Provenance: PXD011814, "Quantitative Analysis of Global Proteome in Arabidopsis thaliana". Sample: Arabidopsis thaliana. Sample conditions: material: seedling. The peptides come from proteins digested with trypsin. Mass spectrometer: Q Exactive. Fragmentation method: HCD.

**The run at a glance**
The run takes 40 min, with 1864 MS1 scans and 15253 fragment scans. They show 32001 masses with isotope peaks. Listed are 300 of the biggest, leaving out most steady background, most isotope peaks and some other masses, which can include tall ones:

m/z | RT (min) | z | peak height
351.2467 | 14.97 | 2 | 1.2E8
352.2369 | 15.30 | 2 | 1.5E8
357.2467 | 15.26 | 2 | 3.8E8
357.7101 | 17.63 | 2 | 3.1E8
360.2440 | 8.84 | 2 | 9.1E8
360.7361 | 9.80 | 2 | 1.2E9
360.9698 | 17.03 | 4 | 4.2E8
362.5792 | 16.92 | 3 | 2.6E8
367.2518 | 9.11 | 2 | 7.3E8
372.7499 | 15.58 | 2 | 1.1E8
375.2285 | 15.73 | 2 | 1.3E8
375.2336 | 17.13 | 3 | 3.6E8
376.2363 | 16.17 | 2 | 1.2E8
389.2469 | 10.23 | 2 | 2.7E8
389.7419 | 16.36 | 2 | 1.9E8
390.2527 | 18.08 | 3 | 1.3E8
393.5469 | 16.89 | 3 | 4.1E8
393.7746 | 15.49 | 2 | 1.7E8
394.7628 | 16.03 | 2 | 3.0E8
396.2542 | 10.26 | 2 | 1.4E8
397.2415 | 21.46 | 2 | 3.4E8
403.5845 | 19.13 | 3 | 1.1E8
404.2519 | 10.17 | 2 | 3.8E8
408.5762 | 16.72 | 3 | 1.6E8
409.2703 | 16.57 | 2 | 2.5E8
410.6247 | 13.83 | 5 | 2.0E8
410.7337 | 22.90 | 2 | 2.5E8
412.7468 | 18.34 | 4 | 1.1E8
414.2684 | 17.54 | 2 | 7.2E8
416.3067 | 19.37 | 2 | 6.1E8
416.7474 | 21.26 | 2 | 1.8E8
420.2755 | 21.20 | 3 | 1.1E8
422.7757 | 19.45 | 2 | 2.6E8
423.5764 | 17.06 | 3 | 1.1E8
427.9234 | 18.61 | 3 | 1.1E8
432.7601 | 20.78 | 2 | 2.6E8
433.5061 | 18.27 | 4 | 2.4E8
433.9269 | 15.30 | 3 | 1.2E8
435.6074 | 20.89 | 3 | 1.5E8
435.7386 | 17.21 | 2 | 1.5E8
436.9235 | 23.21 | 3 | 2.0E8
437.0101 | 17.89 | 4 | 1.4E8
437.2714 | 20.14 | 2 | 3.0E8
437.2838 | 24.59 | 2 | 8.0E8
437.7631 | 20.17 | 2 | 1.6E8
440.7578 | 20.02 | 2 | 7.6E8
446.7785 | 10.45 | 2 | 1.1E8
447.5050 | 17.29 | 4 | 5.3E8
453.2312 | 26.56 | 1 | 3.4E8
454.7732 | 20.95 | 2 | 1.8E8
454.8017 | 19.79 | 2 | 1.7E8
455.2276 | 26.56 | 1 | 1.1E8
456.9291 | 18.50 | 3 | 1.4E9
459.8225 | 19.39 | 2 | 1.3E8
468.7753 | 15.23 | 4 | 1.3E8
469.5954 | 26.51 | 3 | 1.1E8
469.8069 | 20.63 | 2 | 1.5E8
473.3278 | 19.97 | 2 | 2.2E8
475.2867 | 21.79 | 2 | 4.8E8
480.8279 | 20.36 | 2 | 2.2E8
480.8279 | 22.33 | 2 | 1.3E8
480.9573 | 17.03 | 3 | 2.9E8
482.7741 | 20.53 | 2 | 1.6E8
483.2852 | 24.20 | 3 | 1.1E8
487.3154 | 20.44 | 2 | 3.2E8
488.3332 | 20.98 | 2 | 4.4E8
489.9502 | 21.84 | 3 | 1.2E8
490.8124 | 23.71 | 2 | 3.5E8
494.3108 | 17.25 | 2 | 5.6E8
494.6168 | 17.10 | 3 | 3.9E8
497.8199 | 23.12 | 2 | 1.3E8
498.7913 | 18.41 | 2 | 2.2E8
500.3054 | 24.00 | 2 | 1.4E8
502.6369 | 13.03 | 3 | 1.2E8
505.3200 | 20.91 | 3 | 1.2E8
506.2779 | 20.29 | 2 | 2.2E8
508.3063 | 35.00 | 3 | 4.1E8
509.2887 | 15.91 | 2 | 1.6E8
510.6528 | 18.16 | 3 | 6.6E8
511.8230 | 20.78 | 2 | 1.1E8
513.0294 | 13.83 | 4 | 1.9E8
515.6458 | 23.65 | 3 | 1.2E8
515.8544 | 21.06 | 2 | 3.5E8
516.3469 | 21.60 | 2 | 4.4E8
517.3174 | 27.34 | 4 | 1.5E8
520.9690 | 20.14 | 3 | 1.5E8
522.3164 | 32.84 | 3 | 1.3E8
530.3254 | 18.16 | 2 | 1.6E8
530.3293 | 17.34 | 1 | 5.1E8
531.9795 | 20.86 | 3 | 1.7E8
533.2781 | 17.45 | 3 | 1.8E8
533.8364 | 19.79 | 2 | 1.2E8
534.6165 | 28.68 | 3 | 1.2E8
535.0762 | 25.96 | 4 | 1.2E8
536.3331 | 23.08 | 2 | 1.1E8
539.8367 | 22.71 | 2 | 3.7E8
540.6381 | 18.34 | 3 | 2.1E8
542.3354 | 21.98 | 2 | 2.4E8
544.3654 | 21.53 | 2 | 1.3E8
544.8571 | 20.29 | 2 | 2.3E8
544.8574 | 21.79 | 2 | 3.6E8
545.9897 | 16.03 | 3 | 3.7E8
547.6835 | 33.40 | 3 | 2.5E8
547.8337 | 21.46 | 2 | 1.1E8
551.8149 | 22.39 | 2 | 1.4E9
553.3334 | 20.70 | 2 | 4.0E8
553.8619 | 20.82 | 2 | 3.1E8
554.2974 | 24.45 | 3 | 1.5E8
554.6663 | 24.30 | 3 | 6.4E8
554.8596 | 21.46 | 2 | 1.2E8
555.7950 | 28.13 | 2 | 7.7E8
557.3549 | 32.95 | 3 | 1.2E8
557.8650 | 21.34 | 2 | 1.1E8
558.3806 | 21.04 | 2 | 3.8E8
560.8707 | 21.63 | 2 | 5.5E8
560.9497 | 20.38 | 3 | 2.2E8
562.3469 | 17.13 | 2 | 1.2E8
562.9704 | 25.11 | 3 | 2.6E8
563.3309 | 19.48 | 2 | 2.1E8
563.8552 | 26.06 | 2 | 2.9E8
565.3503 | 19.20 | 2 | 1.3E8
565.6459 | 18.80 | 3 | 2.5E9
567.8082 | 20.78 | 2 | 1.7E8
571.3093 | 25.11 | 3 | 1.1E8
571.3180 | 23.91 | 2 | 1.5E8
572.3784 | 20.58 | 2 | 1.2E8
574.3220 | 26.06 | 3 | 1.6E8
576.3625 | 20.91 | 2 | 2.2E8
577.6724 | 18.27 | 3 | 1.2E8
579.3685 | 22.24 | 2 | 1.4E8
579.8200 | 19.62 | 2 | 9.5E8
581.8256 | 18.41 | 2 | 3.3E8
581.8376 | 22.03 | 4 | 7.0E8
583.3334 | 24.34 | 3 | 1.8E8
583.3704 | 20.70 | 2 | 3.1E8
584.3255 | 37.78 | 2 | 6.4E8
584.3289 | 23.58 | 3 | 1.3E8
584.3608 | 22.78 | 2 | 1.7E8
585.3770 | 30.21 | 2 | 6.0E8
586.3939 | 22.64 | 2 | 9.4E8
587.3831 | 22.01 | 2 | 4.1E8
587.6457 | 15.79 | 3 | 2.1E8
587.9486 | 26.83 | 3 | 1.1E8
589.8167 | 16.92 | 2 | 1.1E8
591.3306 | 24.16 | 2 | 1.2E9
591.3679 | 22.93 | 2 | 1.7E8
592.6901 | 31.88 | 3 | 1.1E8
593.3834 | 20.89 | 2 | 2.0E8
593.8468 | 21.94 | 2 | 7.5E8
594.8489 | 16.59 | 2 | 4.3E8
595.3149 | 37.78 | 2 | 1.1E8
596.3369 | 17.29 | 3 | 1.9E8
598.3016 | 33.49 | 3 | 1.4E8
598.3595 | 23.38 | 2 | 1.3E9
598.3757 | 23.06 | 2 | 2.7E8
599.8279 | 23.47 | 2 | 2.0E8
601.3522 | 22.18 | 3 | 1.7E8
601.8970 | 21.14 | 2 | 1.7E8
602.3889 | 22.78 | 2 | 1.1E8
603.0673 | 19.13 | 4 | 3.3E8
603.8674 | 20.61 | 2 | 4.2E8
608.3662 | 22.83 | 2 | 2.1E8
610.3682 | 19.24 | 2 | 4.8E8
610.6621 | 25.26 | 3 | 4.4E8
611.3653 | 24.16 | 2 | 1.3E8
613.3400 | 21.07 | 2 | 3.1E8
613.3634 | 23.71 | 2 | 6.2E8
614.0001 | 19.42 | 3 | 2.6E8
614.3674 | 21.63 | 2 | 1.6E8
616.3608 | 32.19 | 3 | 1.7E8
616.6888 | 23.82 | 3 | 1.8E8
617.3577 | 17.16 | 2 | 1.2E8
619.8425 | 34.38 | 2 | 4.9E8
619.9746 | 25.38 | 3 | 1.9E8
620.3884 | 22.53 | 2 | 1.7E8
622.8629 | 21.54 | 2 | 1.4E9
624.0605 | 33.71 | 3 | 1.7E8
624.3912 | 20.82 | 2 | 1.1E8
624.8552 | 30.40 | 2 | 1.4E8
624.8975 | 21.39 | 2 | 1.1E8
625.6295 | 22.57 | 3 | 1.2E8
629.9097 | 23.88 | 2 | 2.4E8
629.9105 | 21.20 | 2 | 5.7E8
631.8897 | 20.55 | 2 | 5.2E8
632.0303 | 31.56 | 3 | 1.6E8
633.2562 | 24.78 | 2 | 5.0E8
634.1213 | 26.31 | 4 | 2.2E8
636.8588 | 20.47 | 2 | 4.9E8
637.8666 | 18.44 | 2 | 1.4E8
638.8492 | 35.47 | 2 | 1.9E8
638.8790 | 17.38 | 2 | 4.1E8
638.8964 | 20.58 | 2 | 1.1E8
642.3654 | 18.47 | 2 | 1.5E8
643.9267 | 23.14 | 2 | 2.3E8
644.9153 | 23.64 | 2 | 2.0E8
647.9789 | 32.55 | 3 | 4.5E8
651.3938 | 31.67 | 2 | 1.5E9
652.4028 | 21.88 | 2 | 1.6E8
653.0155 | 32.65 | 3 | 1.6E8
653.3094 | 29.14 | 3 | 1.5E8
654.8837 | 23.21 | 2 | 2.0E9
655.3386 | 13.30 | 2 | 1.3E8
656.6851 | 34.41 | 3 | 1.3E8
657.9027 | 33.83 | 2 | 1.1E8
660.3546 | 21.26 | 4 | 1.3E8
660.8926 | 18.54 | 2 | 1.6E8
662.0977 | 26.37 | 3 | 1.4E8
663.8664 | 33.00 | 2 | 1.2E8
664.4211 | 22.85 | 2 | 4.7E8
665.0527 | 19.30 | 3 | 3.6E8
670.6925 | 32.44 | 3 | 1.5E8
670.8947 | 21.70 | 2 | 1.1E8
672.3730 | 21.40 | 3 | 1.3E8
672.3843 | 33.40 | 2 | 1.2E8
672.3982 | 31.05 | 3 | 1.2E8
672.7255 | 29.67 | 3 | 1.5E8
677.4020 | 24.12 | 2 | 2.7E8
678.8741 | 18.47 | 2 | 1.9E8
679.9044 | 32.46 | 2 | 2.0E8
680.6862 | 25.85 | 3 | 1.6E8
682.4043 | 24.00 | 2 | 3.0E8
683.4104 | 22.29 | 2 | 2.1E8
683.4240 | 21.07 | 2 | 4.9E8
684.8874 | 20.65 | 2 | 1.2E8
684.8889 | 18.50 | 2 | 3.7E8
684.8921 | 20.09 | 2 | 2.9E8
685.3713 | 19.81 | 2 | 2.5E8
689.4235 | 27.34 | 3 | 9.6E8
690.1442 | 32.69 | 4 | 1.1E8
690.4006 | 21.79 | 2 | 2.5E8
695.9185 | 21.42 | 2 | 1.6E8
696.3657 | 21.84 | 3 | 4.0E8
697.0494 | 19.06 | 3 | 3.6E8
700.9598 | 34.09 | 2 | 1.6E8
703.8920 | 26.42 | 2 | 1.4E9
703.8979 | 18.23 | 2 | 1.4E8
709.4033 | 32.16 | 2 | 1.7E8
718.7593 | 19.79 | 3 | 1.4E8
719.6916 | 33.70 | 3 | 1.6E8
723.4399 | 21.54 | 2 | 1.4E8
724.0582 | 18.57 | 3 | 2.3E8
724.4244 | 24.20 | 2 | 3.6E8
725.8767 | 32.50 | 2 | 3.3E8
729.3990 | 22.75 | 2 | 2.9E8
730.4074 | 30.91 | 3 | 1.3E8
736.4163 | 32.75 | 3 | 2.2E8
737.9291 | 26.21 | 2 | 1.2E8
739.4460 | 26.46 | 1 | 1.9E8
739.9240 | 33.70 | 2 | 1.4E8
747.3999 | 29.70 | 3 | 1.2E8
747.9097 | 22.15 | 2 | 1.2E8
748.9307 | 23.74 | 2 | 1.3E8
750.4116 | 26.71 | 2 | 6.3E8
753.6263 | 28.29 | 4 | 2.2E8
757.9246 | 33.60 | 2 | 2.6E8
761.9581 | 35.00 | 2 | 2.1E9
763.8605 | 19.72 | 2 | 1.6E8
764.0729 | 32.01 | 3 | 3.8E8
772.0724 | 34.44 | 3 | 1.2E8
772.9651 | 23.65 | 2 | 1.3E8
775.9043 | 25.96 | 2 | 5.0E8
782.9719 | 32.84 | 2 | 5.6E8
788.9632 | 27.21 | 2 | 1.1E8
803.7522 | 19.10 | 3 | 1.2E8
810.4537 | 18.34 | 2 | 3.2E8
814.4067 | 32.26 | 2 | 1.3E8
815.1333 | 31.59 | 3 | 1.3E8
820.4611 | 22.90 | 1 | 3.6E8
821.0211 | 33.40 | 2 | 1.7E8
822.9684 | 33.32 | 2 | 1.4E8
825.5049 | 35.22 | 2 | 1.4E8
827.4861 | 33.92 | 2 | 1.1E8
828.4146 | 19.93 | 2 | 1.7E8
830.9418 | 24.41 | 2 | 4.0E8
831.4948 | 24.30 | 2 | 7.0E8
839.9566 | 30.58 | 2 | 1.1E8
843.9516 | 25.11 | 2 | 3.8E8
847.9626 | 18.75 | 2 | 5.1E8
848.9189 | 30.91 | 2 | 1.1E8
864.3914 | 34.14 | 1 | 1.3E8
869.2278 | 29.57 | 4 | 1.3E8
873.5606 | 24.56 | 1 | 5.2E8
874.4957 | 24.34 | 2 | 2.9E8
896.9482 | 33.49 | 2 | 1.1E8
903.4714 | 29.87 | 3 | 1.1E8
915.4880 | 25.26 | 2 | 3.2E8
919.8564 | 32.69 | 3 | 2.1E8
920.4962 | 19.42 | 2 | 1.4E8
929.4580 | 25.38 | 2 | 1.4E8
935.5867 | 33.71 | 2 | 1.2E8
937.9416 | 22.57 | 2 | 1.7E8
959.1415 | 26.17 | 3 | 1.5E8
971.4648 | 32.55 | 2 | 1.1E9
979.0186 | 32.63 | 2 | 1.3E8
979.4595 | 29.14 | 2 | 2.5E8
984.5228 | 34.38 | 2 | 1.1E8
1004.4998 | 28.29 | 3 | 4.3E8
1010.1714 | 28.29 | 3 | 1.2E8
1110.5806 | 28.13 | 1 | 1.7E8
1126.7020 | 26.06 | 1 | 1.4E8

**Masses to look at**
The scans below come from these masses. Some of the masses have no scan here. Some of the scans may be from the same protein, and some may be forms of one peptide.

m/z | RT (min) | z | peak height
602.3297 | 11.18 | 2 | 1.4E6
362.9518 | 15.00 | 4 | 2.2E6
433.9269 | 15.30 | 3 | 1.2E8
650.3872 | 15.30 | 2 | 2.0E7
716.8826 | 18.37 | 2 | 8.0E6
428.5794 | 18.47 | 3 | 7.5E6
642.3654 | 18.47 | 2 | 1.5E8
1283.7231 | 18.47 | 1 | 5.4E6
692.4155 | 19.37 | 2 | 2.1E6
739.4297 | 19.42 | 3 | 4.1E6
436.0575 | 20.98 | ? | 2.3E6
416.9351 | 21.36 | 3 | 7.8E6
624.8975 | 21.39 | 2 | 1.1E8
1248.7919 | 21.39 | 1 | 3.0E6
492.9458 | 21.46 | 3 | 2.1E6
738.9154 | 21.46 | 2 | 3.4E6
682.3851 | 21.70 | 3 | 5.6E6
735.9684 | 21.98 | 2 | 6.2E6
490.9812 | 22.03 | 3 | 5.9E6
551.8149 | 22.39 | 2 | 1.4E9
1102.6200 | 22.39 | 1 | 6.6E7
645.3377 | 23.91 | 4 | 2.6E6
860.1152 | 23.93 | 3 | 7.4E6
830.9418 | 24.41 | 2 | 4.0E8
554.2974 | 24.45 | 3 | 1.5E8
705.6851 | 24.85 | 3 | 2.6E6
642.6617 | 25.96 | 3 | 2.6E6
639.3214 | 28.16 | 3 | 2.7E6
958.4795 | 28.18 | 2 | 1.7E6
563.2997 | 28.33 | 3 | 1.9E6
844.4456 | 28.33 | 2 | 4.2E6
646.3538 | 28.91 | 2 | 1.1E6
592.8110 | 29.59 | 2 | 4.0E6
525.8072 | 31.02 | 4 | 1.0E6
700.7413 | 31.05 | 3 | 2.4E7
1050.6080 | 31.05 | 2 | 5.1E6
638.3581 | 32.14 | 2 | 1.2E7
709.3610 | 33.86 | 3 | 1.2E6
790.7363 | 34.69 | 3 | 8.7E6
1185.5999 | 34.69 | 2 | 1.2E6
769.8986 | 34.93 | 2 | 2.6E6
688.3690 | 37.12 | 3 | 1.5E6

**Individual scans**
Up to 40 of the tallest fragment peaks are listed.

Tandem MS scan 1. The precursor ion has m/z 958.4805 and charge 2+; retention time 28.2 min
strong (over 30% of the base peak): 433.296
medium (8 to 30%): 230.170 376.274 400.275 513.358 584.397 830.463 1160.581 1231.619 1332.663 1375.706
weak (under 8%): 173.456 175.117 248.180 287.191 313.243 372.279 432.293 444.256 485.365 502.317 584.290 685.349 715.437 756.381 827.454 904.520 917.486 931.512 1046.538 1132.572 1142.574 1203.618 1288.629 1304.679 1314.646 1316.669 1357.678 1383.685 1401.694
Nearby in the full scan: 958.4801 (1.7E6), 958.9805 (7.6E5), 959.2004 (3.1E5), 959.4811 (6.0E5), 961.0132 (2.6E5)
Top candidate: [+229.1629]-GILAMDESNATC[+47.9847]GK[+229.1629] (prob. 90%)
Labelled peaks:
y1 376.274
y2 433.296
y3 584.290
y5 756.381
b1 287.191
b2 400.275
b3 513.358
b4 584.397
b5 715.437
b6 830.463
b8 1046.538
b9 1160.581
b10 1231.619
b11 1332.663
b9-H2O 1142.574
b11-H2O 1314.646
a2 372.279
a3 485.365
a10 1203.618
cleaved tag 230.170

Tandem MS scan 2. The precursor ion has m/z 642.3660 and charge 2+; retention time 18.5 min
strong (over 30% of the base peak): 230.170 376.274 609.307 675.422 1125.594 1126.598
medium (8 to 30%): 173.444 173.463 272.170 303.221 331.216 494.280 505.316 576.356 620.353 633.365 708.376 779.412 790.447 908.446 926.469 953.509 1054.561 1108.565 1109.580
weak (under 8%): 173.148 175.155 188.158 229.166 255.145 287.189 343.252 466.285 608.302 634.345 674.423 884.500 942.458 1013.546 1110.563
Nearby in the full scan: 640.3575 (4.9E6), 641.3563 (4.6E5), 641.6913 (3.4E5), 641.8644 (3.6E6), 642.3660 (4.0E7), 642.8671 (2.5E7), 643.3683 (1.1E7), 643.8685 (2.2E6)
Top candidate: [+229.1629]-TYDVAEK[+229.1629] (prob. 99%)
Labelled peaks:
y1 376.274
y2 505.316
y3 576.356
y4 675.422
y5 790.447
y6 953.509
b1 331.216
b2 494.280
b3 609.307
b4 708.376
b5 779.412
b6 908.446
a1 303.221
a2 466.285
parent-H2O++ 633.365
cleaved tag 230.170

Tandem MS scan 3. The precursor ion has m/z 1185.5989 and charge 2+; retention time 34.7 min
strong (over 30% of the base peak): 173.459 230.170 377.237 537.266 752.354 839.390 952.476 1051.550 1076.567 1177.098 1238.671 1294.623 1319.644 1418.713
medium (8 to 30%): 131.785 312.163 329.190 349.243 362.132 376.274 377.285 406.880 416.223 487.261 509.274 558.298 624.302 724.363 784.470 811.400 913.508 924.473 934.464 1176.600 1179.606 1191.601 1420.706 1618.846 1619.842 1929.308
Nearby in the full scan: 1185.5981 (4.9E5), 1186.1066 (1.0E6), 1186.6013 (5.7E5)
Top candidate: [+229.1629]-FC[+57.0215]SQSIVQDYELLAASGPR (prob. 99%)
Labelled peaks:
y3 329.190
y4 416.223
y5 487.261
y6 558.298
y8 784.470
y9 913.508
y10 1076.567
y11 1191.601
y12 1319.644
y13 1418.713
y15 1618.846
b1 377.237
b2 537.266
b3 624.302
b4 752.354
b5 839.390
b6 952.476
b7 1051.550
b8 1179.606
b9 1294.623
y3-NH3 312.163
b6-H2O 934.464
a1 349.243
a2 509.274
a4 724.363
a5 811.400
a6 924.473
parent-H2O++ 1176.600
parent-NH3++ 1177.098
cleaved tag 230.170
y15 13C 1619.842

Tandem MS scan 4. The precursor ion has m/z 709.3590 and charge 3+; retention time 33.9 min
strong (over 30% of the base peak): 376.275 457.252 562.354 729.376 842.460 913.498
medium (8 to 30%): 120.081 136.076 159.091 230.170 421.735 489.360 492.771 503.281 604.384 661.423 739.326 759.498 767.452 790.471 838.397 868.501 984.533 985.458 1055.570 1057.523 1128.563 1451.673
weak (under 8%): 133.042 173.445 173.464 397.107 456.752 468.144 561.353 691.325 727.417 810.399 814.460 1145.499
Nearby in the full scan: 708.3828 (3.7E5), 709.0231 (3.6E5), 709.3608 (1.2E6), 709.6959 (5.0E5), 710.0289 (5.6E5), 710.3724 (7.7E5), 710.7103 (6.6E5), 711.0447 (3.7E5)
Top candidate: [+229.1629]-EC[+57.0215]YGVFC[+57.0215]LTYDLK[+229.1629] (prob. 99%)
Labelled peaks:
y1 376.275
y2 489.360
y3 604.384
y4 767.452
y5 868.501
b4 739.326
b5 838.397
b6 985.458
b7 1145.499
a5 810.399
F immonium 120.081
C(cam) immonium 133.042
Y immonium 136.076
cleaved tag 230.170

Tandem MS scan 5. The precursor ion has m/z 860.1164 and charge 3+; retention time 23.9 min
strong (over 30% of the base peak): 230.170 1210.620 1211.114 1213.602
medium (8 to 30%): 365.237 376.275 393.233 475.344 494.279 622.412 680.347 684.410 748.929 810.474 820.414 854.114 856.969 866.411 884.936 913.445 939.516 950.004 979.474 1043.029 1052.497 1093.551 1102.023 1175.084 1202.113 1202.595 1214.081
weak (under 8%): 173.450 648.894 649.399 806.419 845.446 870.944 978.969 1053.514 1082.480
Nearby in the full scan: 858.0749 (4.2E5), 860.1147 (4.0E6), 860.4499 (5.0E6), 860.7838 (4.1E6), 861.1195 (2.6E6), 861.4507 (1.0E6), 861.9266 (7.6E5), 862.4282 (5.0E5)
Top candidate: [+229.1629]-YTGEGESEEAK[+229.1629]EGMFVK[+229.1629] (prob. 99%)
Labelled peaks:
y1 376.275
y2 475.344
y3 622.412
y5 810.474
y6 939.516
y7++ 648.894
y8++ 684.410
y9++ 748.929
y11++ 856.969
y13++ 950.004
y15++ 1043.029
y16++ 1093.551
b1 393.233
b2 494.279
b4 680.347
b6 866.411
b8 1082.480
b11++ 820.414
b12++ 884.936
b13++ 913.445
b14++ 978.969
b15++ 1052.497
b16++ 1102.023
a1 365.237
parent-H2O+++ 854.114
cleaved tag 230.170
y7++ 13C 649.399
b14++ 13C 979.474

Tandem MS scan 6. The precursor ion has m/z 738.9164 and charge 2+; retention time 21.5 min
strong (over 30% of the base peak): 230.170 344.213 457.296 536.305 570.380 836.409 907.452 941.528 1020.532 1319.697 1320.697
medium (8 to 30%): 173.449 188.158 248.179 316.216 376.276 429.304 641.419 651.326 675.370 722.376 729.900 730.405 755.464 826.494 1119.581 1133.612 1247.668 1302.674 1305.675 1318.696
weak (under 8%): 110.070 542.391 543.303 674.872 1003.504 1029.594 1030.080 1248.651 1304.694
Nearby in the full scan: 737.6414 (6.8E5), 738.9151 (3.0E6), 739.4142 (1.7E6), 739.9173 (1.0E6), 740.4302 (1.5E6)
Top candidate: [+229.1629]-NILANADC[+57.0215]K[+229.1629] (prob. 99%)
Labelled peaks:
y1 376.276
y2 536.305
y3 651.326
y4 722.376
y5 836.409
y6 907.452
y7 1020.532
y8 1133.612
b1 344.213
b2 457.296
b3 570.380
b4 641.419
b5 755.464
b6 826.494
b7 941.528
y7-NH3 1003.504
a1 316.216
a2 429.304
a3 542.391
parent-H2O++ 729.900
parent-NH3++ 730.405
cleaved tag 230.170

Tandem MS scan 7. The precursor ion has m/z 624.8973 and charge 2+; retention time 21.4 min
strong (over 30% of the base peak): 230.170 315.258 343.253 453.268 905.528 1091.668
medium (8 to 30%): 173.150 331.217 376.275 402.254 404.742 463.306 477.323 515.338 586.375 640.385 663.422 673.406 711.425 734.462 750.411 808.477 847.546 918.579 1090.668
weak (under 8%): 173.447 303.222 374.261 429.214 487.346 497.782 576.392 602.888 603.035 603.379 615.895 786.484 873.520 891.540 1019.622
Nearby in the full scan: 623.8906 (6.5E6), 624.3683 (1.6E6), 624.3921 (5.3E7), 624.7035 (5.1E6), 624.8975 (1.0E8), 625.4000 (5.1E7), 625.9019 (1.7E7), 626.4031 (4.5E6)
Top candidate: [+229.1629]-TAIASLSK[+229.1629] (prob. 99%)
Labelled peaks:
y1 376.275
y2 463.306
y3 576.392
y4 663.422
y5 734.462
y6 847.546
y7 918.579
b1 331.217
b2 402.254
b3 515.338
b4 586.375
b5 673.406
b6 786.484
b7 873.520
a1 303.222
a2 374.261
a3 487.346
parent-H2O++ 615.895
cleaved tag 230.170
Likely also present: [+229.1629]-IPPAYTK[+229.1629] [z=2] - y2 477.323, y3 640.385, y4 711.425, y5 808.477, y6 905.528

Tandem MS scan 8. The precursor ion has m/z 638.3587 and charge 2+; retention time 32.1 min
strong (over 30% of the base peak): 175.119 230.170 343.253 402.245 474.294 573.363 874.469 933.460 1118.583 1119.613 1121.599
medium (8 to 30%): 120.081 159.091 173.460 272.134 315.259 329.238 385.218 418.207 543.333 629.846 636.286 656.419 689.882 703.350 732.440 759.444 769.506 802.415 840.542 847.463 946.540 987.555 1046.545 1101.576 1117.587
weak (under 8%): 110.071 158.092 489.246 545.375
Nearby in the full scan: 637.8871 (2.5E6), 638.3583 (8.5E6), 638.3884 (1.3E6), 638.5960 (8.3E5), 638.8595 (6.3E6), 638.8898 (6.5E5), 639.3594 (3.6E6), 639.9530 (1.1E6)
Top candidate: [+229.1629]-LMVWDINR (prob. 70%); [+229.1629]-LMVWDLNR (prob. 30%)
The I/L forms fit the peaks equally well.
Labelled peaks for the first candidate:
y1 175.119
y3 402.245
y5 703.350
y6 802.415
y7 933.460
b1 343.253
b2 474.294
b3 573.363
b4 759.444
b5 874.469
b6 987.555
y1-NH3 158.092
y2-NH3 272.134
y3-NH3 385.218
a1 315.259
parent-NH3++ 629.846
W immonium 159.091
cleaved tag 230.170
Likely also present: [+229.1629]-VVDLLAPYR [z=2] - b3 543.333, b4 656.419, y6 732.440, b5 769.506, b6 840.542, y7 847.463, y8 946.540

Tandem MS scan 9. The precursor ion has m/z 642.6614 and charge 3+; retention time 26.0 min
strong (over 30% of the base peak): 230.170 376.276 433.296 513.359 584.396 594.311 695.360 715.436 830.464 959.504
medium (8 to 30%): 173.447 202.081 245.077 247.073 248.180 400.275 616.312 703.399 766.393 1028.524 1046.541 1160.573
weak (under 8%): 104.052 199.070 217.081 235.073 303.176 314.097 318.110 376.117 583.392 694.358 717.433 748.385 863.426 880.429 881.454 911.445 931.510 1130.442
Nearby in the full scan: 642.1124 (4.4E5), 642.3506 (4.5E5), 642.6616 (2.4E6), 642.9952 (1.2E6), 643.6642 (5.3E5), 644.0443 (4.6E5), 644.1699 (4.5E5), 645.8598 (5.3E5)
Compared with scan 1, this peptide measures about 10.02 Da heavier. Shared peaks include scan 1's b2, b3, b4, b5, b6, b8, y1 and y2.
Top candidate: [+229.1629]-GILAMDESN[+0.9840]ATC[+57.0215]GK[+229.1629] (prob. 80%); [+229.1629]-GILAMDESNATC[+57.0215]GK[+229.1629] as its M+1 isotope (prob. 5%)
A deamidated peptide is hard to tell from a heavier isotope of the unmodified one.
Labelled peaks for the first candidate:
y1 376.276
y2 433.296
b2 400.275
b3 513.359
b4 584.396
b5 715.436
b6 830.464
b7 959.504
b8 1046.541
y5-NH3 748.385
b8-H2O 1028.524
a7 931.510
int ES-H2O 199.070
int ES 217.081
int DE 245.077
int MD 247.073
int AMD 318.110
int MDE 376.117
M immonium 104.052
cleaved tag 230.170

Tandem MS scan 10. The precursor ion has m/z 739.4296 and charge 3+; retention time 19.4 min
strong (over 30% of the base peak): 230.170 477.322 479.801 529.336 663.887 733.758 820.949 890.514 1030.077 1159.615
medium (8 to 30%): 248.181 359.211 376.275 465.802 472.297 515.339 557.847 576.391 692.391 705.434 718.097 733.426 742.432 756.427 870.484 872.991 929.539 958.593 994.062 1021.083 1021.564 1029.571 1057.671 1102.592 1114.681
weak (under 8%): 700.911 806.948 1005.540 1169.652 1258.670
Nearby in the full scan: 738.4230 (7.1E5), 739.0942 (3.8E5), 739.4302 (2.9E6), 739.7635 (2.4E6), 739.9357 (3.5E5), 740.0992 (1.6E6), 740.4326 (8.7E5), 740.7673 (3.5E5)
Top candidate: [+229.1629]-EIK[+229.1629]EVGPDGQEVTK[+229.1629] (prob. 99%)
Labelled peaks:
y1 376.275
y2 477.322
y3 576.391
y4 705.434
y6 890.514
y7 1005.540
y8 1102.592
y9 1159.615
y12++ 872.991
y13++ 929.539
b1 359.211
b2 472.297
b4 958.593
b4++ 479.801
b5 1057.671
b5++ 529.336
b6 1114.681
b6++ 557.847
b8++ 663.887
b9++ 692.391
b10++ 756.427
b11++ 820.949
b12++ 870.484
parent-H2O+++ 733.426
parent-NH3+++ 733.758
cleaved tag 230.170

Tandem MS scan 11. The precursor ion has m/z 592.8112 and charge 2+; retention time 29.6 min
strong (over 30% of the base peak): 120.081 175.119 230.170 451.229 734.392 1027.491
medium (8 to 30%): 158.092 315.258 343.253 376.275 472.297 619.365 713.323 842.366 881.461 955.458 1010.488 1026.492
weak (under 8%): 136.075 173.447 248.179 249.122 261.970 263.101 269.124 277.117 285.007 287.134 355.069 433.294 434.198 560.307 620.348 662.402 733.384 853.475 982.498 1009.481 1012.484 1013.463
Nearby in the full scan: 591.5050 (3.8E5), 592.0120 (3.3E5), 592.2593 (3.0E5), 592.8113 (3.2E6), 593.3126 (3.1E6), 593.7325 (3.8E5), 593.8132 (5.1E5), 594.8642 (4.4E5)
Top candidate: [+229.1629]-LEFDFER (prob. 99%)
Labelled peaks:
y1 175.119
y3 451.229
y5 713.323
y6 842.366
b1 343.253
b2 472.297
b3 619.365
b4 734.392
b5 881.461
y1-NH3 158.092
y2-NH3 287.134
y3-NH3 434.198
a1 315.258
int EF-CO 249.122
int FD 263.101
int EF 277.117
F immonium 120.081
cleaved tag 230.170

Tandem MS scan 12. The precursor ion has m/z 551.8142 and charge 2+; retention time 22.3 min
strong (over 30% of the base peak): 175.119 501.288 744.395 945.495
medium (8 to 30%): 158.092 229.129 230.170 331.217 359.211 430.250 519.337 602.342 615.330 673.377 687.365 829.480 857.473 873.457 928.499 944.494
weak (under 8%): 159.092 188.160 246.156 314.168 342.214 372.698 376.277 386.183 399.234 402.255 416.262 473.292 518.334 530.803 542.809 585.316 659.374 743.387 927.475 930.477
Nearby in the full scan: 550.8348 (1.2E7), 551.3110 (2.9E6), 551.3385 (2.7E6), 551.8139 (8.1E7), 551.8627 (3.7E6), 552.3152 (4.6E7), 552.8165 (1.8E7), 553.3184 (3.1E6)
Top candidate: [+229.1629]-EAAWGLAR (prob. 99%)
Labelled peaks:
y1 175.119
y2 246.156
y4 416.262
y5 602.342
y6 673.377
b1 359.211
b2 430.250
b3 501.288
b4 687.365
b5 744.395
b6 857.473
y1-NH3 158.092
y2-NH3 229.129
y3-NH3 342.214
y4-NH3 399.234
y5-NH3 585.316
a1 331.217
a2 402.255
a3 473.292
a4 659.374
a6 829.480
parent-H2O++ 542.809
int AAWG 386.183
W immonium 159.092
cleaved tag 230.170

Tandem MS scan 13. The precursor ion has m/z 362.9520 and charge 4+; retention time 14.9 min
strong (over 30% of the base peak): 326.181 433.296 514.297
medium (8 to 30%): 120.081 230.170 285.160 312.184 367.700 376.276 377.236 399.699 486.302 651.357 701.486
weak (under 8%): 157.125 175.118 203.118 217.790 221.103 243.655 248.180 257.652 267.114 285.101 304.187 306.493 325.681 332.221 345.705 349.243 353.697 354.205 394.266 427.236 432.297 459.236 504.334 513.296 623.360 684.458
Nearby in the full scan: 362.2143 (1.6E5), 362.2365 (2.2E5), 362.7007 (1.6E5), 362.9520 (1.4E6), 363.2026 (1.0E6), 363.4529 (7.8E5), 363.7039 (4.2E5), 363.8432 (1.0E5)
Top candidate: [+229.1629]-FHHM[+15.9949]FAGK[+229.1629] (prob. 99%)
Labelled peaks:
y1 376.276
y2 433.296
y3 504.334
b1 377.236
b2 514.297
b2++ 257.652
b3 651.357
b3++ 326.181
b3+++ 217.790
b4++ 399.699
a1 349.243
a2 486.302
a3 623.360
int HM[+15.9949] 285.101
F immonium 120.081
cleaved tag 230.170

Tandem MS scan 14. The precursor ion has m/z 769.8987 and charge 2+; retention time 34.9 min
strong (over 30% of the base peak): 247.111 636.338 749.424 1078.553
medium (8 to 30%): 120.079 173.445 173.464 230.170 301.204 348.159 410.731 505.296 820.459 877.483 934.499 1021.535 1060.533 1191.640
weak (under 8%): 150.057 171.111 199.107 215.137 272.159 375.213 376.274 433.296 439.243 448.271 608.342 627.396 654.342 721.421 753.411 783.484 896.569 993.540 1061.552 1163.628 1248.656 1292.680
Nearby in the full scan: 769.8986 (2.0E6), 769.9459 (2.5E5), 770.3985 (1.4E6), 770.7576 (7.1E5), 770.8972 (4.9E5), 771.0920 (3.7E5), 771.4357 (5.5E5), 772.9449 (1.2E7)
Top candidate: [+229.1629]-AFGMLAGGSGITPM (prob. 99%)
Labelled peaks:
y1 150.057
y2 247.111
y3 348.159
b1 301.204
b2 448.271
b3 505.296
b4 636.338
b5 749.424
b6 820.459
b7 877.483
b8 934.499
b9 1021.535
b10 1078.553
b11 1191.640
b12 1292.680
b10-H2O 1060.533
a4 608.342
a5 721.421
a9 993.540
int GI 171.111
int TP 199.107
int IT 215.137
int GIT 272.159
F immonium 120.079
cleaved tag 230.170

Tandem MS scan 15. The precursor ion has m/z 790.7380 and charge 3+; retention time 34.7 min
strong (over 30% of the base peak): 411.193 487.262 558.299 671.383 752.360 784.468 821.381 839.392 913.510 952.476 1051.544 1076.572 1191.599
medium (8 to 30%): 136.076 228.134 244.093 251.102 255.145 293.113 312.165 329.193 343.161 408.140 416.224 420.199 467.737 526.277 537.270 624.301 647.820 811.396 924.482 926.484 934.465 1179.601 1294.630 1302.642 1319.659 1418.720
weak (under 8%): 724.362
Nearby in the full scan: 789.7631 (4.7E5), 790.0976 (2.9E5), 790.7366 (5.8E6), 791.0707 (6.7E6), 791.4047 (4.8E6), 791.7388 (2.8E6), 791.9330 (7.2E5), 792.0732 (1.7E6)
Same neutral mass as scan 3, at another charge and at about the same time. Shared peaks include that scan's y5, y6, y8, y9, y10, y11, y12 and y13.
Top candidate: [+229.1629]-FC[+57.0215]SQSIVQDYELLAASGPR (prob. 99%)
Labelled peaks:
y3 329.193
y4 416.224
y5 487.262
y6 558.299
y7 671.383
y8 784.468
y9 913.510
y10 1076.572
y11 1191.599
y12 1319.659
y13 1418.720
b2 537.270
b3 624.301
b4 752.360
b5 839.392
b6 952.476
b7 1051.544
b8 1179.601
b9 1294.630
y2-NH3 255.145
y3-NH3 312.165
y12-NH3 1302.642
b5-H2O 821.381
b6-H2O 934.465
a4 724.362
a5 811.396
a6 924.482
int VQ 228.134
int QD 244.093
int YE 293.113
int VQD 343.161
int DYE 408.140
Y immonium 136.076

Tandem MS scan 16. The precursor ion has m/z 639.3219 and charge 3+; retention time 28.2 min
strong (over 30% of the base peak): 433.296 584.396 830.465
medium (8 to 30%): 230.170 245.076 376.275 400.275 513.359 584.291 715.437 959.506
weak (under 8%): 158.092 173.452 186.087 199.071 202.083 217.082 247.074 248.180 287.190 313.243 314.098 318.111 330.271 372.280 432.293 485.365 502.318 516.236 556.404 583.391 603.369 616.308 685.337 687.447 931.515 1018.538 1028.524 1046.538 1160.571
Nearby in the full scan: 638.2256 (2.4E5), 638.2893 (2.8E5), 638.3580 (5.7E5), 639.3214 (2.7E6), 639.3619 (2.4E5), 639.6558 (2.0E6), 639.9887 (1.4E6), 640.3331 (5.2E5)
The same neutral mass as scan 1, at another charge and at about the same time. Recurring here: scan 1's b4, b5, b6, b8, b9, y1, y2 and y3.
Top candidate: [+229.1629]-GILAMDESNATC[+47.9847]GK[+229.1629] (prob. 90%)
Labelled peaks:
y1 376.275
y2 433.296
y3 584.291
y4 685.337
b1 287.190
b2 400.275
b3 513.359
b4 584.396
b5 715.437
b6 830.465
b7 959.506
b8 1046.538
b9 1160.571
b8-H2O 1028.524
a2 372.280
a3 485.365
a4 556.404
a7 931.515
a8 1018.538
int NA-CO 158.092
int NA 186.087
int ES-H2O 199.071
int SN 202.083
int ES 217.082
int DE 245.076
int MD 247.074
int AMD 318.111
cleaved tag 230.170

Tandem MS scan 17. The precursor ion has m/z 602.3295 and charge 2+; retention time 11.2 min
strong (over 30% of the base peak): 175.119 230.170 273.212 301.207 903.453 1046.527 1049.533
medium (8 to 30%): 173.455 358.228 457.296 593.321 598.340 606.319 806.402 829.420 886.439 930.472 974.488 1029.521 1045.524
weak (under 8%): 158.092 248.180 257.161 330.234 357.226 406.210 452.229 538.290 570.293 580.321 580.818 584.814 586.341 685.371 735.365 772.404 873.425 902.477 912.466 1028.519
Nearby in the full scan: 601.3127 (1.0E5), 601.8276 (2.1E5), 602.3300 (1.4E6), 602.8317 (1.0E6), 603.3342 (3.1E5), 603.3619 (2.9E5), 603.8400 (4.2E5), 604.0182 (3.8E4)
Top candidate: [+229.1629]-APAESSGTVR (prob. 99%)
Labelled peaks:
y1 175.119
y6 606.319
y7 735.365
y8 806.402
y9 903.453
y9++ 452.229
b1 301.207
b4 598.340
b5 685.371
b6 772.404
b7 829.420
b8 930.472
y1-NH3 158.092
y2-NH3 257.161
y3-H2O 357.226
b8-H2O 912.466
a1 273.212
a8 902.477
parent-H2O++ 593.321
cleaved tag 230.170

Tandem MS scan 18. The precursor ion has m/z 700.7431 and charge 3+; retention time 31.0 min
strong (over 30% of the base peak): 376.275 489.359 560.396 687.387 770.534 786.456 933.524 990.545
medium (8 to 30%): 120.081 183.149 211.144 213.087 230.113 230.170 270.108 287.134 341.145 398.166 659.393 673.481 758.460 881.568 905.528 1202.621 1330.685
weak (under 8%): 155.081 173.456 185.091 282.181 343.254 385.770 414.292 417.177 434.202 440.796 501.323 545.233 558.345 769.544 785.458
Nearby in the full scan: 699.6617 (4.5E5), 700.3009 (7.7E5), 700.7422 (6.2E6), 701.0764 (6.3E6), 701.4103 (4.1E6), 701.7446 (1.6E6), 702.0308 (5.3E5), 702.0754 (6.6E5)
Top candidate: [+229.1629]-LASGEVFGPDQPIALK[+229.1629] (prob. 99%)
Labelled peaks:
y1 376.275
y2 489.359
y3 560.396
y4 673.481
y5 770.534
y5++ 385.770
b1 343.254
b2 414.292
b3 501.323
b4 558.345
b5 687.387
b6 786.456
b7 933.524
b8 990.545
b10 1202.621
b11 1330.685
y6-NH3 881.568
a5 659.393
a6 758.460
a7 905.528
int GP 155.081
int PI-CO 183.149
int PD-CO 185.091
int PI 211.144
int PD 213.087
int GPD 270.108
int PIA 282.181
int PDQ 341.145
int GPDQ 398.166
int FGPD 417.177
F immonium 120.081
cleaved tag 230.170

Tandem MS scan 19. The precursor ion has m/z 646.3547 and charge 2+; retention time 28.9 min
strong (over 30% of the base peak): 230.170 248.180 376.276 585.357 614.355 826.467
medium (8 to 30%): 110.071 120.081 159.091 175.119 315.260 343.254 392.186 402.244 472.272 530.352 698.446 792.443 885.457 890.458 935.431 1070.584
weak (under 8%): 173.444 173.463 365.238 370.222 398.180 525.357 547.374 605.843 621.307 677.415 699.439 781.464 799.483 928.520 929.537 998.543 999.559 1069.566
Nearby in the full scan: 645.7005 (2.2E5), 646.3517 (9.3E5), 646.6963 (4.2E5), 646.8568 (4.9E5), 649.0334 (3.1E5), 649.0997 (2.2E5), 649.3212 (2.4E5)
Top candidate: [+229.1629]-LM[+15.9949]VWDINR (prob. 60%); [+229.1629]-LM[+15.9949]VWDLNR (prob. 25%)
The I/L forms fit the peaks equally well.
Labelled peaks for the first candidate:
y1 175.119
y3 402.244
b1 343.254
b5 890.458
y7-CH4SO 885.457
b2-H2O 472.272
b3-CH4SO 525.357
b5-CH4SO 826.467
a1 315.260
parent-CH4SO++ 614.355
W immonium 159.091
cleaved tag 230.170

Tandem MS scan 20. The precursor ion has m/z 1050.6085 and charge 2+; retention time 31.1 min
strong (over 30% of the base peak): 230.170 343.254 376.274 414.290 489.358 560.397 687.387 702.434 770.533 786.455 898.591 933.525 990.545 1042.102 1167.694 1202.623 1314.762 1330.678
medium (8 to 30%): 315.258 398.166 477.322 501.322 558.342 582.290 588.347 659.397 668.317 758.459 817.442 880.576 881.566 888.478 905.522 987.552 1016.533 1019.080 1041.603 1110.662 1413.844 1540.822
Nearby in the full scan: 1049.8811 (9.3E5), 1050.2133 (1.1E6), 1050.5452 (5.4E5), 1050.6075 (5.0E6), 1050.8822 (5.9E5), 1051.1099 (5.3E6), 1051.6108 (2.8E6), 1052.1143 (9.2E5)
Same neutral mass as scan 18, at another charge and at about the same time. Recurring here: that scan's b7, b8, b10, b11, y1, y2, y3 and y5.
Top candidate: [+229.1629]-LASGEVFGPDQPIALK[+229.1629] (prob. 99%)
Labelled peaks:
y1 376.274
y2 489.358
y3 560.397
y5 770.533
y6 898.591
y8 1110.662
y9 1167.694
y10 1314.762
b1 343.254
b2 414.290
b3 501.322
b4 558.342
b5 687.387
b6 786.455
b7 933.525
b8 990.545
b10 1202.623
b11 1330.678
b13 1540.822
y6-NH3 881.566
a1 315.258
a6 758.459
parent-H2O++ 1041.603
parent-NH3++ 1042.102
int GPDQ 398.166
cleaved tag 230.170
Likely also present: [+229.1629]-NMITGAAQM[+15.9949]DGAILVVSGADGPMPQTK[+229.1629] [z=3] - y2 477.322, y4 702.434, b6 817.442, b7 888.478, y7 987.552, b8 1016.533

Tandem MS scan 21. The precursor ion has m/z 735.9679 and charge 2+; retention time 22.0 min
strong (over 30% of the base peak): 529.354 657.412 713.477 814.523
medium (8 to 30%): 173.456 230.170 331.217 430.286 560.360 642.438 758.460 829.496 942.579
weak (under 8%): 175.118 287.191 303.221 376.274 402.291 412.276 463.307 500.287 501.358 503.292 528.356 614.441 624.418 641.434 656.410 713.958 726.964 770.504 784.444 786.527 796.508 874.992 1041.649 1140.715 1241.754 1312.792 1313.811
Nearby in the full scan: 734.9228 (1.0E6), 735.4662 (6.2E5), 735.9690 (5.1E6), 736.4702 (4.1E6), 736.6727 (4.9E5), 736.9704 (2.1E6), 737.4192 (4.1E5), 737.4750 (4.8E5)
Top candidate: [+229.1629]-TVVLATPPSK[+229.1629] (prob. 99%)
Labelled peaks:
y1 376.274
y2 463.307
y3 560.360
y4 657.412
y5 758.460
y6 829.496
y7 942.579
y8 1041.649
y9 1140.715
b1 331.217
b2 430.286
b3 529.354
b4 642.438
b5 713.477
b6 814.523
b2-H2O 412.276
b6-H2O 796.508
a1 303.221
a2 402.291
a3 501.358
a4 614.441
a6 786.527
parent-H2O++ 726.964
cleaved tag 230.170

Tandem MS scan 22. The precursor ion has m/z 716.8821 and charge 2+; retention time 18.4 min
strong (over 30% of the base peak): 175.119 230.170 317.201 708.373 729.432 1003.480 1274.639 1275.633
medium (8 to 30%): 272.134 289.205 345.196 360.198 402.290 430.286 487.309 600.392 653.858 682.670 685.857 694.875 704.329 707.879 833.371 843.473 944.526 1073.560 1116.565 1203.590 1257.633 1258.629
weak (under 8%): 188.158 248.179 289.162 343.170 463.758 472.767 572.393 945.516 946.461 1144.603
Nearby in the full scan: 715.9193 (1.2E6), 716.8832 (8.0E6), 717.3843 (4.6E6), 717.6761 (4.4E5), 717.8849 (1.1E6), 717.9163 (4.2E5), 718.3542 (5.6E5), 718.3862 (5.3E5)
Top candidate: [+229.1629]-SIGLENTEANR (prob. 99%)
Labelled peaks:
y1 175.119
y2 289.162
y3 360.198
y6 704.329
y7 833.371
y8 946.461
y9 1003.480
y10 1116.565
b1 317.201
b2 430.286
b3 487.309
b4 600.392
b5 729.432
b6 843.473
b7 944.526
b8 1073.560
b9 1144.603
b10 1258.629
y2-NH3 272.134
y3-NH3 343.170
a1 289.205
a2 402.290
a4 572.393
parent-H2O++ 707.879
parent-NH3++ 708.373
cleaved tag 230.170

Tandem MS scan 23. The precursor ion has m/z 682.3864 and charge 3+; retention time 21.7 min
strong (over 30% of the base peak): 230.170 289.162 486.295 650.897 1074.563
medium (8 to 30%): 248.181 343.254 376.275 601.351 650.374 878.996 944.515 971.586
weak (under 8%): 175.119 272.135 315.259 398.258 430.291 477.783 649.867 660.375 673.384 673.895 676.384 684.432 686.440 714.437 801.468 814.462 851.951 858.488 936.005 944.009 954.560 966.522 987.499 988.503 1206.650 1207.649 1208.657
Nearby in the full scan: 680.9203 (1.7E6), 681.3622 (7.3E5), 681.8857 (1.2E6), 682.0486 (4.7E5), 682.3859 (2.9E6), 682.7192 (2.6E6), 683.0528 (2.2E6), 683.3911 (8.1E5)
Top candidate: [+229.1629]-LSGNISGTDPLK[+229.1629]DNR (prob. 99%)
Labelled peaks:
y1 175.119
y2 289.162
y6 971.586
y6++ 486.295
y14++ 851.951
b1 343.254
b2 430.291
b4 601.351
b5 714.437
b6 801.468
b7 858.488
b9 1074.563
b13++ 878.996
y2-NH3 272.135
y6-NH3 954.560
y6-NH3++ 477.783
a1 315.259
a5 686.440
parent-H2O+++ 676.384
cleaved tag 230.170

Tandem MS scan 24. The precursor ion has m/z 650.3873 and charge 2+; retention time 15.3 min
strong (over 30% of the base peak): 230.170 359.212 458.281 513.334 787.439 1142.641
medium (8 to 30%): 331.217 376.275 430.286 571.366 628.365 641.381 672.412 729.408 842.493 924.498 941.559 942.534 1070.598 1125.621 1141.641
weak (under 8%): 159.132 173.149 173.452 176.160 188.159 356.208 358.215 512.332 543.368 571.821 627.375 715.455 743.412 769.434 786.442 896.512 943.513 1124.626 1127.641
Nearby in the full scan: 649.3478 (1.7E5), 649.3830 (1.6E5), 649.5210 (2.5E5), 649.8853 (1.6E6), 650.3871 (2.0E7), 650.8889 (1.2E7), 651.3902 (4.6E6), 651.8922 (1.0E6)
Top candidate: [+229.1629]-EVITDHK[+229.1629] (prob. 99%)
Labelled peaks:
y1 376.275
y2 513.334
y3 628.365
y4 729.408
y5 842.493
y6 941.559
b1 359.212
b2 458.281
b3 571.366
b4 672.412
b5 787.439
b6 924.498
b5-H2O 769.434
a1 331.217
a2 430.286
a3 543.368
parent-H2O++ 641.381
cleaved tag 230.170

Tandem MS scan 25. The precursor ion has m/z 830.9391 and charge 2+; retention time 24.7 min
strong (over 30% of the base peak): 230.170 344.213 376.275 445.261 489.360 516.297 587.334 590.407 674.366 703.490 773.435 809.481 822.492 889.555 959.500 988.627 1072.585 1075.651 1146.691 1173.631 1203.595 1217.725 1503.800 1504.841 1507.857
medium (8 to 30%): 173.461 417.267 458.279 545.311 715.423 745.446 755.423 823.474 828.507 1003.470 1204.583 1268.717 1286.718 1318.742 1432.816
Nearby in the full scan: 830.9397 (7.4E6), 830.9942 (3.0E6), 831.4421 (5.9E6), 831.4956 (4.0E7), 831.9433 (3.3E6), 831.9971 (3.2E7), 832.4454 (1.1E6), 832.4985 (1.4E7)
Relative to scan 22, this peptide measures about 228.11 Da heavier. The peaks in common include that scan's y9. Shifted by that mass: that scan's b1 to 545.311 (b3 here), b3 to 715.423 (b5 here), b4 to 828.507 (b6 here).
Top candidate: [+229.1629]-LDSIGLENTEANR (prob. 90%)
Labelled peaks:
y9 1003.470
y11 1203.595
b2 458.279
b3 545.311
b5 715.423
b6 828.507
cleaved tag 230.170
Likely also present: [+229.1629]-NTAASVGEITLK[+229.1629] [z=2] - y1 376.275, b2 445.261, y2 489.360, b3 516.297, b4 587.334, y3 590.407, b5 674.366, y4 703.490, b6 773.435, y6 889.555, b8 959.500, y7 988.627, b9 1072.585, y8 1075.651, y9 1146.691, b10 1173.631, y10 1217.725, b11 1286.718

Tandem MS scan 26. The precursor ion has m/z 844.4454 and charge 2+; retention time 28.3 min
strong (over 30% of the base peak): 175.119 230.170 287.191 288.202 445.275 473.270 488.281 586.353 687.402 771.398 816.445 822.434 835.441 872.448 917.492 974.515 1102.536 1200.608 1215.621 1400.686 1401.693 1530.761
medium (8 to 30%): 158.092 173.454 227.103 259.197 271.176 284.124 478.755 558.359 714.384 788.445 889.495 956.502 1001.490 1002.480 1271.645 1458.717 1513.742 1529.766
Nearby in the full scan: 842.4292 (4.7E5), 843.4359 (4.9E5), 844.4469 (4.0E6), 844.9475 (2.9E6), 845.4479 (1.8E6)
Top candidate: [+229.1629]-GWLTETGPEAELR (prob. 99%)
Labelled peaks:
y1 175.119
y2 288.202
y4 488.281
y7 771.398
y8 872.448
y9 1001.490
y10 1102.536
y11 1215.621
y12 1401.693
b1 287.191
b2 473.270
b3 586.353
b4 687.402
b5 816.445
b6 917.492
b7 974.515
b9 1200.608
b10 1271.645
b11 1400.686
y1-NH3 158.092
y2-NH3 271.176
b7-H2O 956.502
a1 259.197
a2 445.275
a3 558.359
a5 788.445
a6 889.495
parent-H2O++ 835.441
int PE 227.103
int GPE 284.124
cleaved tag 230.170

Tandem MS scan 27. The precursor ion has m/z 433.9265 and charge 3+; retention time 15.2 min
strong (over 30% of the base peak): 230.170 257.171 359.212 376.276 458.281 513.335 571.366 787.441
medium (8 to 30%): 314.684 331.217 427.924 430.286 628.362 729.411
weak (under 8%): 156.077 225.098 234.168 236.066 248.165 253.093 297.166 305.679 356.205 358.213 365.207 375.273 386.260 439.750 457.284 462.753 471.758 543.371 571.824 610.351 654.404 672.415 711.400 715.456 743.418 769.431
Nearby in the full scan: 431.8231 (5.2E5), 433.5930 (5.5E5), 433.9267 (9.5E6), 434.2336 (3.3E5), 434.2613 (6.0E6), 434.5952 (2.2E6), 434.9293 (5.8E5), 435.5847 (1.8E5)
The same neutral mass as scan 24, in a different charge state and at about the same time. Recurring here: that scan's b2, b3, b4, b5, y1, y2, y3 and y4.
Top candidate: [+229.1629]-EVITDHK[+229.1629] (prob. 99%)
Labelled peaks:
y1 376.276
y2 513.335
y2++ 257.171
y3 628.362
y3++ 314.684
y4 729.411
y4++ 365.207
b1 359.212
b2 458.281
b3 571.366
b4 672.415
b5 787.441
b6++ 462.753
y3-H2O 610.351
y3-H2O++ 305.679
y4-H2O 711.400
y4-H2O++ 356.205
b4-H2O 654.404
b5-H2O 769.431
a1 331.217
a2 430.286
a3 543.371
parent-H2O+++ 427.924
int DH-CO 225.098
int DH 253.093
cleaved tag 230.170

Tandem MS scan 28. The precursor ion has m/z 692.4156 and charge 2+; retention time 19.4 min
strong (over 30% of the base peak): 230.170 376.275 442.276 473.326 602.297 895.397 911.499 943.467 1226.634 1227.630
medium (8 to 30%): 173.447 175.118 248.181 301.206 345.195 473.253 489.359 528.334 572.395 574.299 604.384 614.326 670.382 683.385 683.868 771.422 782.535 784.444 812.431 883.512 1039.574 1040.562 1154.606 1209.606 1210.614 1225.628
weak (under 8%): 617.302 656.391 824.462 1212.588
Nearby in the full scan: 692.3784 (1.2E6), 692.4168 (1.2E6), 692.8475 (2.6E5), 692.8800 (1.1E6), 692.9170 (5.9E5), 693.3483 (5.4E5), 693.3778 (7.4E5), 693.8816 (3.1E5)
Top candidate: [+229.1629]-DQEPIVPK[+229.1629] (prob. 99%)
Labelled peaks:
y1 376.275
y2 473.326
y3 572.395
y5 782.535
b1 345.195
b2 473.253
b3 602.297
b5 812.431
b6 911.499
a3 574.299
cleaved tag 230.170
Likely also present: [+229.1629]-DNTGYDLK[+229.1629] [z=2] - y2 489.359, y3 604.384, b4 617.302, y5 824.462, b6 895.397

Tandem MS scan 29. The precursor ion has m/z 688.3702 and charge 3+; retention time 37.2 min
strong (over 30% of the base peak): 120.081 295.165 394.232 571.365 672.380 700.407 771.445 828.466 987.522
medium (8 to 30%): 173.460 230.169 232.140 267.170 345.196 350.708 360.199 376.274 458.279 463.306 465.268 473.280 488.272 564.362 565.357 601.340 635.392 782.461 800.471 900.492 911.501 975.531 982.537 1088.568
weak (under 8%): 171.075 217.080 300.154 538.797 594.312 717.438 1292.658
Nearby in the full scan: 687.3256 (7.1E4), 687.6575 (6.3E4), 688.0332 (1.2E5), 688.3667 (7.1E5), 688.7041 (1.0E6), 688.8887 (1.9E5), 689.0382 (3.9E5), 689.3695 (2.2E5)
Top candidate: [+229.1629]-DLLEQFTSEVAQLQGR (prob. 99%)
Labelled peaks:
y2 232.140
y3 360.199
y4 473.280
y5 601.340
y6 672.380
y7 771.445
y8 900.492
y9 987.522
y10 1088.568
b1 345.196
b2 458.279
b3 571.365
b4 700.407
b5 828.466
b6 975.531
b9 1292.658
a5 800.471
int SE 217.080
int EVA 300.154
F immonium 120.081
cleaved tag 230.169

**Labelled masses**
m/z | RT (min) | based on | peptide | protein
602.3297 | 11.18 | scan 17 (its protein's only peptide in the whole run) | [+229.1629]-APAESSGTVR | non-specific serine/threonine protein kinase (Q9MAI7) (rests on one peptide)
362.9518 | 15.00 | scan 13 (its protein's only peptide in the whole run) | [+229.1629]-FHHM[+15.9949]FAGK[+229.1629] | MLP34 (or a close relative) (rests on one peptide)
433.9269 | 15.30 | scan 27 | [+229.1629]-EVITDHK[+229.1629] | At5g58330
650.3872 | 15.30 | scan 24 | [+229.1629]-EVITDHK[+229.1629] | At5g58330
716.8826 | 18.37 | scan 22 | [+229.1629]-SIGLENTEANR | FBA2 (or a close relative)
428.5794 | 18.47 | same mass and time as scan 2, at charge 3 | [+229.1629]-TYDVAEK[+229.1629] | FBA2 (or a close relative)
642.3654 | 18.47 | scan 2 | [+229.1629]-TYDVAEK[+229.1629] | FBA2 (or a close relative)
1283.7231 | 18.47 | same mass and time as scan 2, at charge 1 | [+229.1629]-TYDVAEK[+229.1629] | FBA2 (or a close relative)
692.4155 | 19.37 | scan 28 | [+229.1629]-DQEPIVPK[+229.1629] | MSI3
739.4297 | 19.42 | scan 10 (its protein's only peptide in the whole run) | [+229.1629]-EIK[+229.1629]EVGPDGQEVTK[+229.1629] | At2g40290 (rests on one peptide)
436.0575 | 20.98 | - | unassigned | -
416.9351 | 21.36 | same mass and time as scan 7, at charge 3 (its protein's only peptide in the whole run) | [+229.1629]-TAIASLSK[+229.1629] | Uncharacterized protein (A0A178VJL9) (rests on one peptide)
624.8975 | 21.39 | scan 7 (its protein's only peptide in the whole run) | [+229.1629]-TAIASLSK[+229.1629] | Uncharacterized protein (A0A178VJL9) (rests on one peptide)
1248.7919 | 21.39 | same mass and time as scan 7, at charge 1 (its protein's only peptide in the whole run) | [+229.1629]-TAIASLSK[+229.1629] | Uncharacterized protein (A0A178VJL9) (rests on one peptide)
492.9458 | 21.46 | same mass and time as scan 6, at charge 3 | [+229.1629]-NILANADC[+57.0215]K[+229.1629] | MPK8 (or a close relative)
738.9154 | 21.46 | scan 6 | [+229.1629]-NILANADC[+57.0215]K[+229.1629] | MPK8 (or a close relative)
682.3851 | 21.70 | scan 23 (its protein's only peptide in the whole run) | [+229.1629]-LSGNISGTDPLK[+229.1629]DNR | Uncharacterized protein AT4g09520 (Q9M0P1) (rests on one peptide)
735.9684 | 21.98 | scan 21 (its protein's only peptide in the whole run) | [+229.1629]-TVVLATPPSK[+229.1629] | HISN8 (rests on one peptide)
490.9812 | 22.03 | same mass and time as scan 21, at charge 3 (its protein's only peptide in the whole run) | [+229.1629]-TVVLATPPSK[+229.1629] | HISN8 (rests on one peptide)
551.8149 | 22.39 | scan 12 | [+229.1629]-EAAWGLAR | FBA2 (or a close relative)
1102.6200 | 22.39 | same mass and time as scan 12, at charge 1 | [+229.1629]-EAAWGLAR | FBA2 (or a close relative)
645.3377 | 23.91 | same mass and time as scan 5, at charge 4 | [+229.1629]-YTGEGESEEAK[+229.1629]EGMFVK[+229.1629] | FBA2 (or a close relative)
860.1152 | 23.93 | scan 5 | [+229.1629]-YTGEGESEEAK[+229.1629]EGMFVK[+229.1629] | FBA2 (or a close relative)
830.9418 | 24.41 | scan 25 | [+229.1629]-LDSIGLENTEANR | FBA2
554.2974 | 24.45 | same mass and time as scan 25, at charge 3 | [+229.1629]-LDSIGLENTEANR | FBA2
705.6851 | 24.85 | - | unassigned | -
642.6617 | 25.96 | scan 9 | [+229.1629]-GILAMDESN[+0.9840]ATC[+57.0215]GK[+229.1629] (uncertain) | FBA2
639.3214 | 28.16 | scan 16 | [+229.1629]-GILAMDESNATC[+47.9847]GK[+229.1629] | FBA2
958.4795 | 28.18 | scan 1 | [+229.1629]-GILAMDESNATC[+47.9847]GK[+229.1629] | FBA2
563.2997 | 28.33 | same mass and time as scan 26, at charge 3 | [+229.1629]-GWLTETGPEAELR | ACX3
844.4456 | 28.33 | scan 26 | [+229.1629]-GWLTETGPEAELR | ACX3
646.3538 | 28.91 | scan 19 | [+229.1629]-LM[+15.9949]VWDINR (I or L uncertain) | MSI3 (or a close relative)
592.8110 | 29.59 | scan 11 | [+229.1629]-LEFDFER | MPK8
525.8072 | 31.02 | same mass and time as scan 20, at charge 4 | [+229.1629]-LASGEVFGPDQPIALK[+229.1629] | At5g58330
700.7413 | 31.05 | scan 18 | [+229.1629]-LASGEVFGPDQPIALK[+229.1629] | At5g58330
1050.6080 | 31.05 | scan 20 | [+229.1629]-LASGEVFGPDQPIALK[+229.1629] | At5g58330
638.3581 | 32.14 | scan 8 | [+229.1629]-LMVWDINR (I or L uncertain) | MSI3 (or a close relative)
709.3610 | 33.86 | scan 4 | [+229.1629]-EC[+57.0215]YGVFC[+57.0215]LTYDLK[+229.1629] | At5g58330
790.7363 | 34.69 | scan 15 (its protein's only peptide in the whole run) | [+229.1629]-FC[+57.0215]SQSIVQDYELLAASGPR | PDS (rests on one peptide)
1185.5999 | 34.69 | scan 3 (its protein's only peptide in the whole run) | [+229.1629]-FC[+57.0215]SQSIVQDYELLAASGPR | PDS (rests on one peptide)
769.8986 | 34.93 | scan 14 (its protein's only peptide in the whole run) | [+229.1629]-AFGMLAGGSGITPM | CBR1 (rests on one peptide)
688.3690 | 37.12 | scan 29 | [+229.1629]-DLLEQFTSEVAQLQGR | ACX3

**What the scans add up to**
- Scans 1, 2, 5, 9, 12, 16, 22 and 25: 6 peptides of Fructose-bisphosphate aldolase 2, chloroplastic (FBA2, Q944G9). These scans cover residues 68-81, 83-95, 203-210, 239-245 and 378-394 of its 398 residues. 4 of the peptides could also come from a close relative.
- Scans 4, 18, 20, 24 and 27: 3 peptides of Malate dehydrogenase [NADP], chloroplastic (At5g58330, Q8H1E2). These scans cover residues 76-88, 119-134 and 302-308 of its 443 residues.
- Scans 6 and 11: 2 peptides of Mitogen-activated protein kinase 8 (MPK8, Q9LM33). These scans cover residues 235-243 and 413-419 of its 589 residues. 1 of the peptides could also come from a close relative.
- Scans 8, 19 and 28: 2 peptides of WD-40 repeat-containing protein MSI3 (MSI3, O22469). These scans cover residues 100-107 and 330-337 of its 424 residues. 1 of the peptides could also come from a close relative.
- Scans 26 and 29: 2 peptides of Acyl-coenzyme A oxidase 3, peroxisomal (ACX3, P0CZ23). These scans cover residues 119-131 and 536-551 of its 675 residues.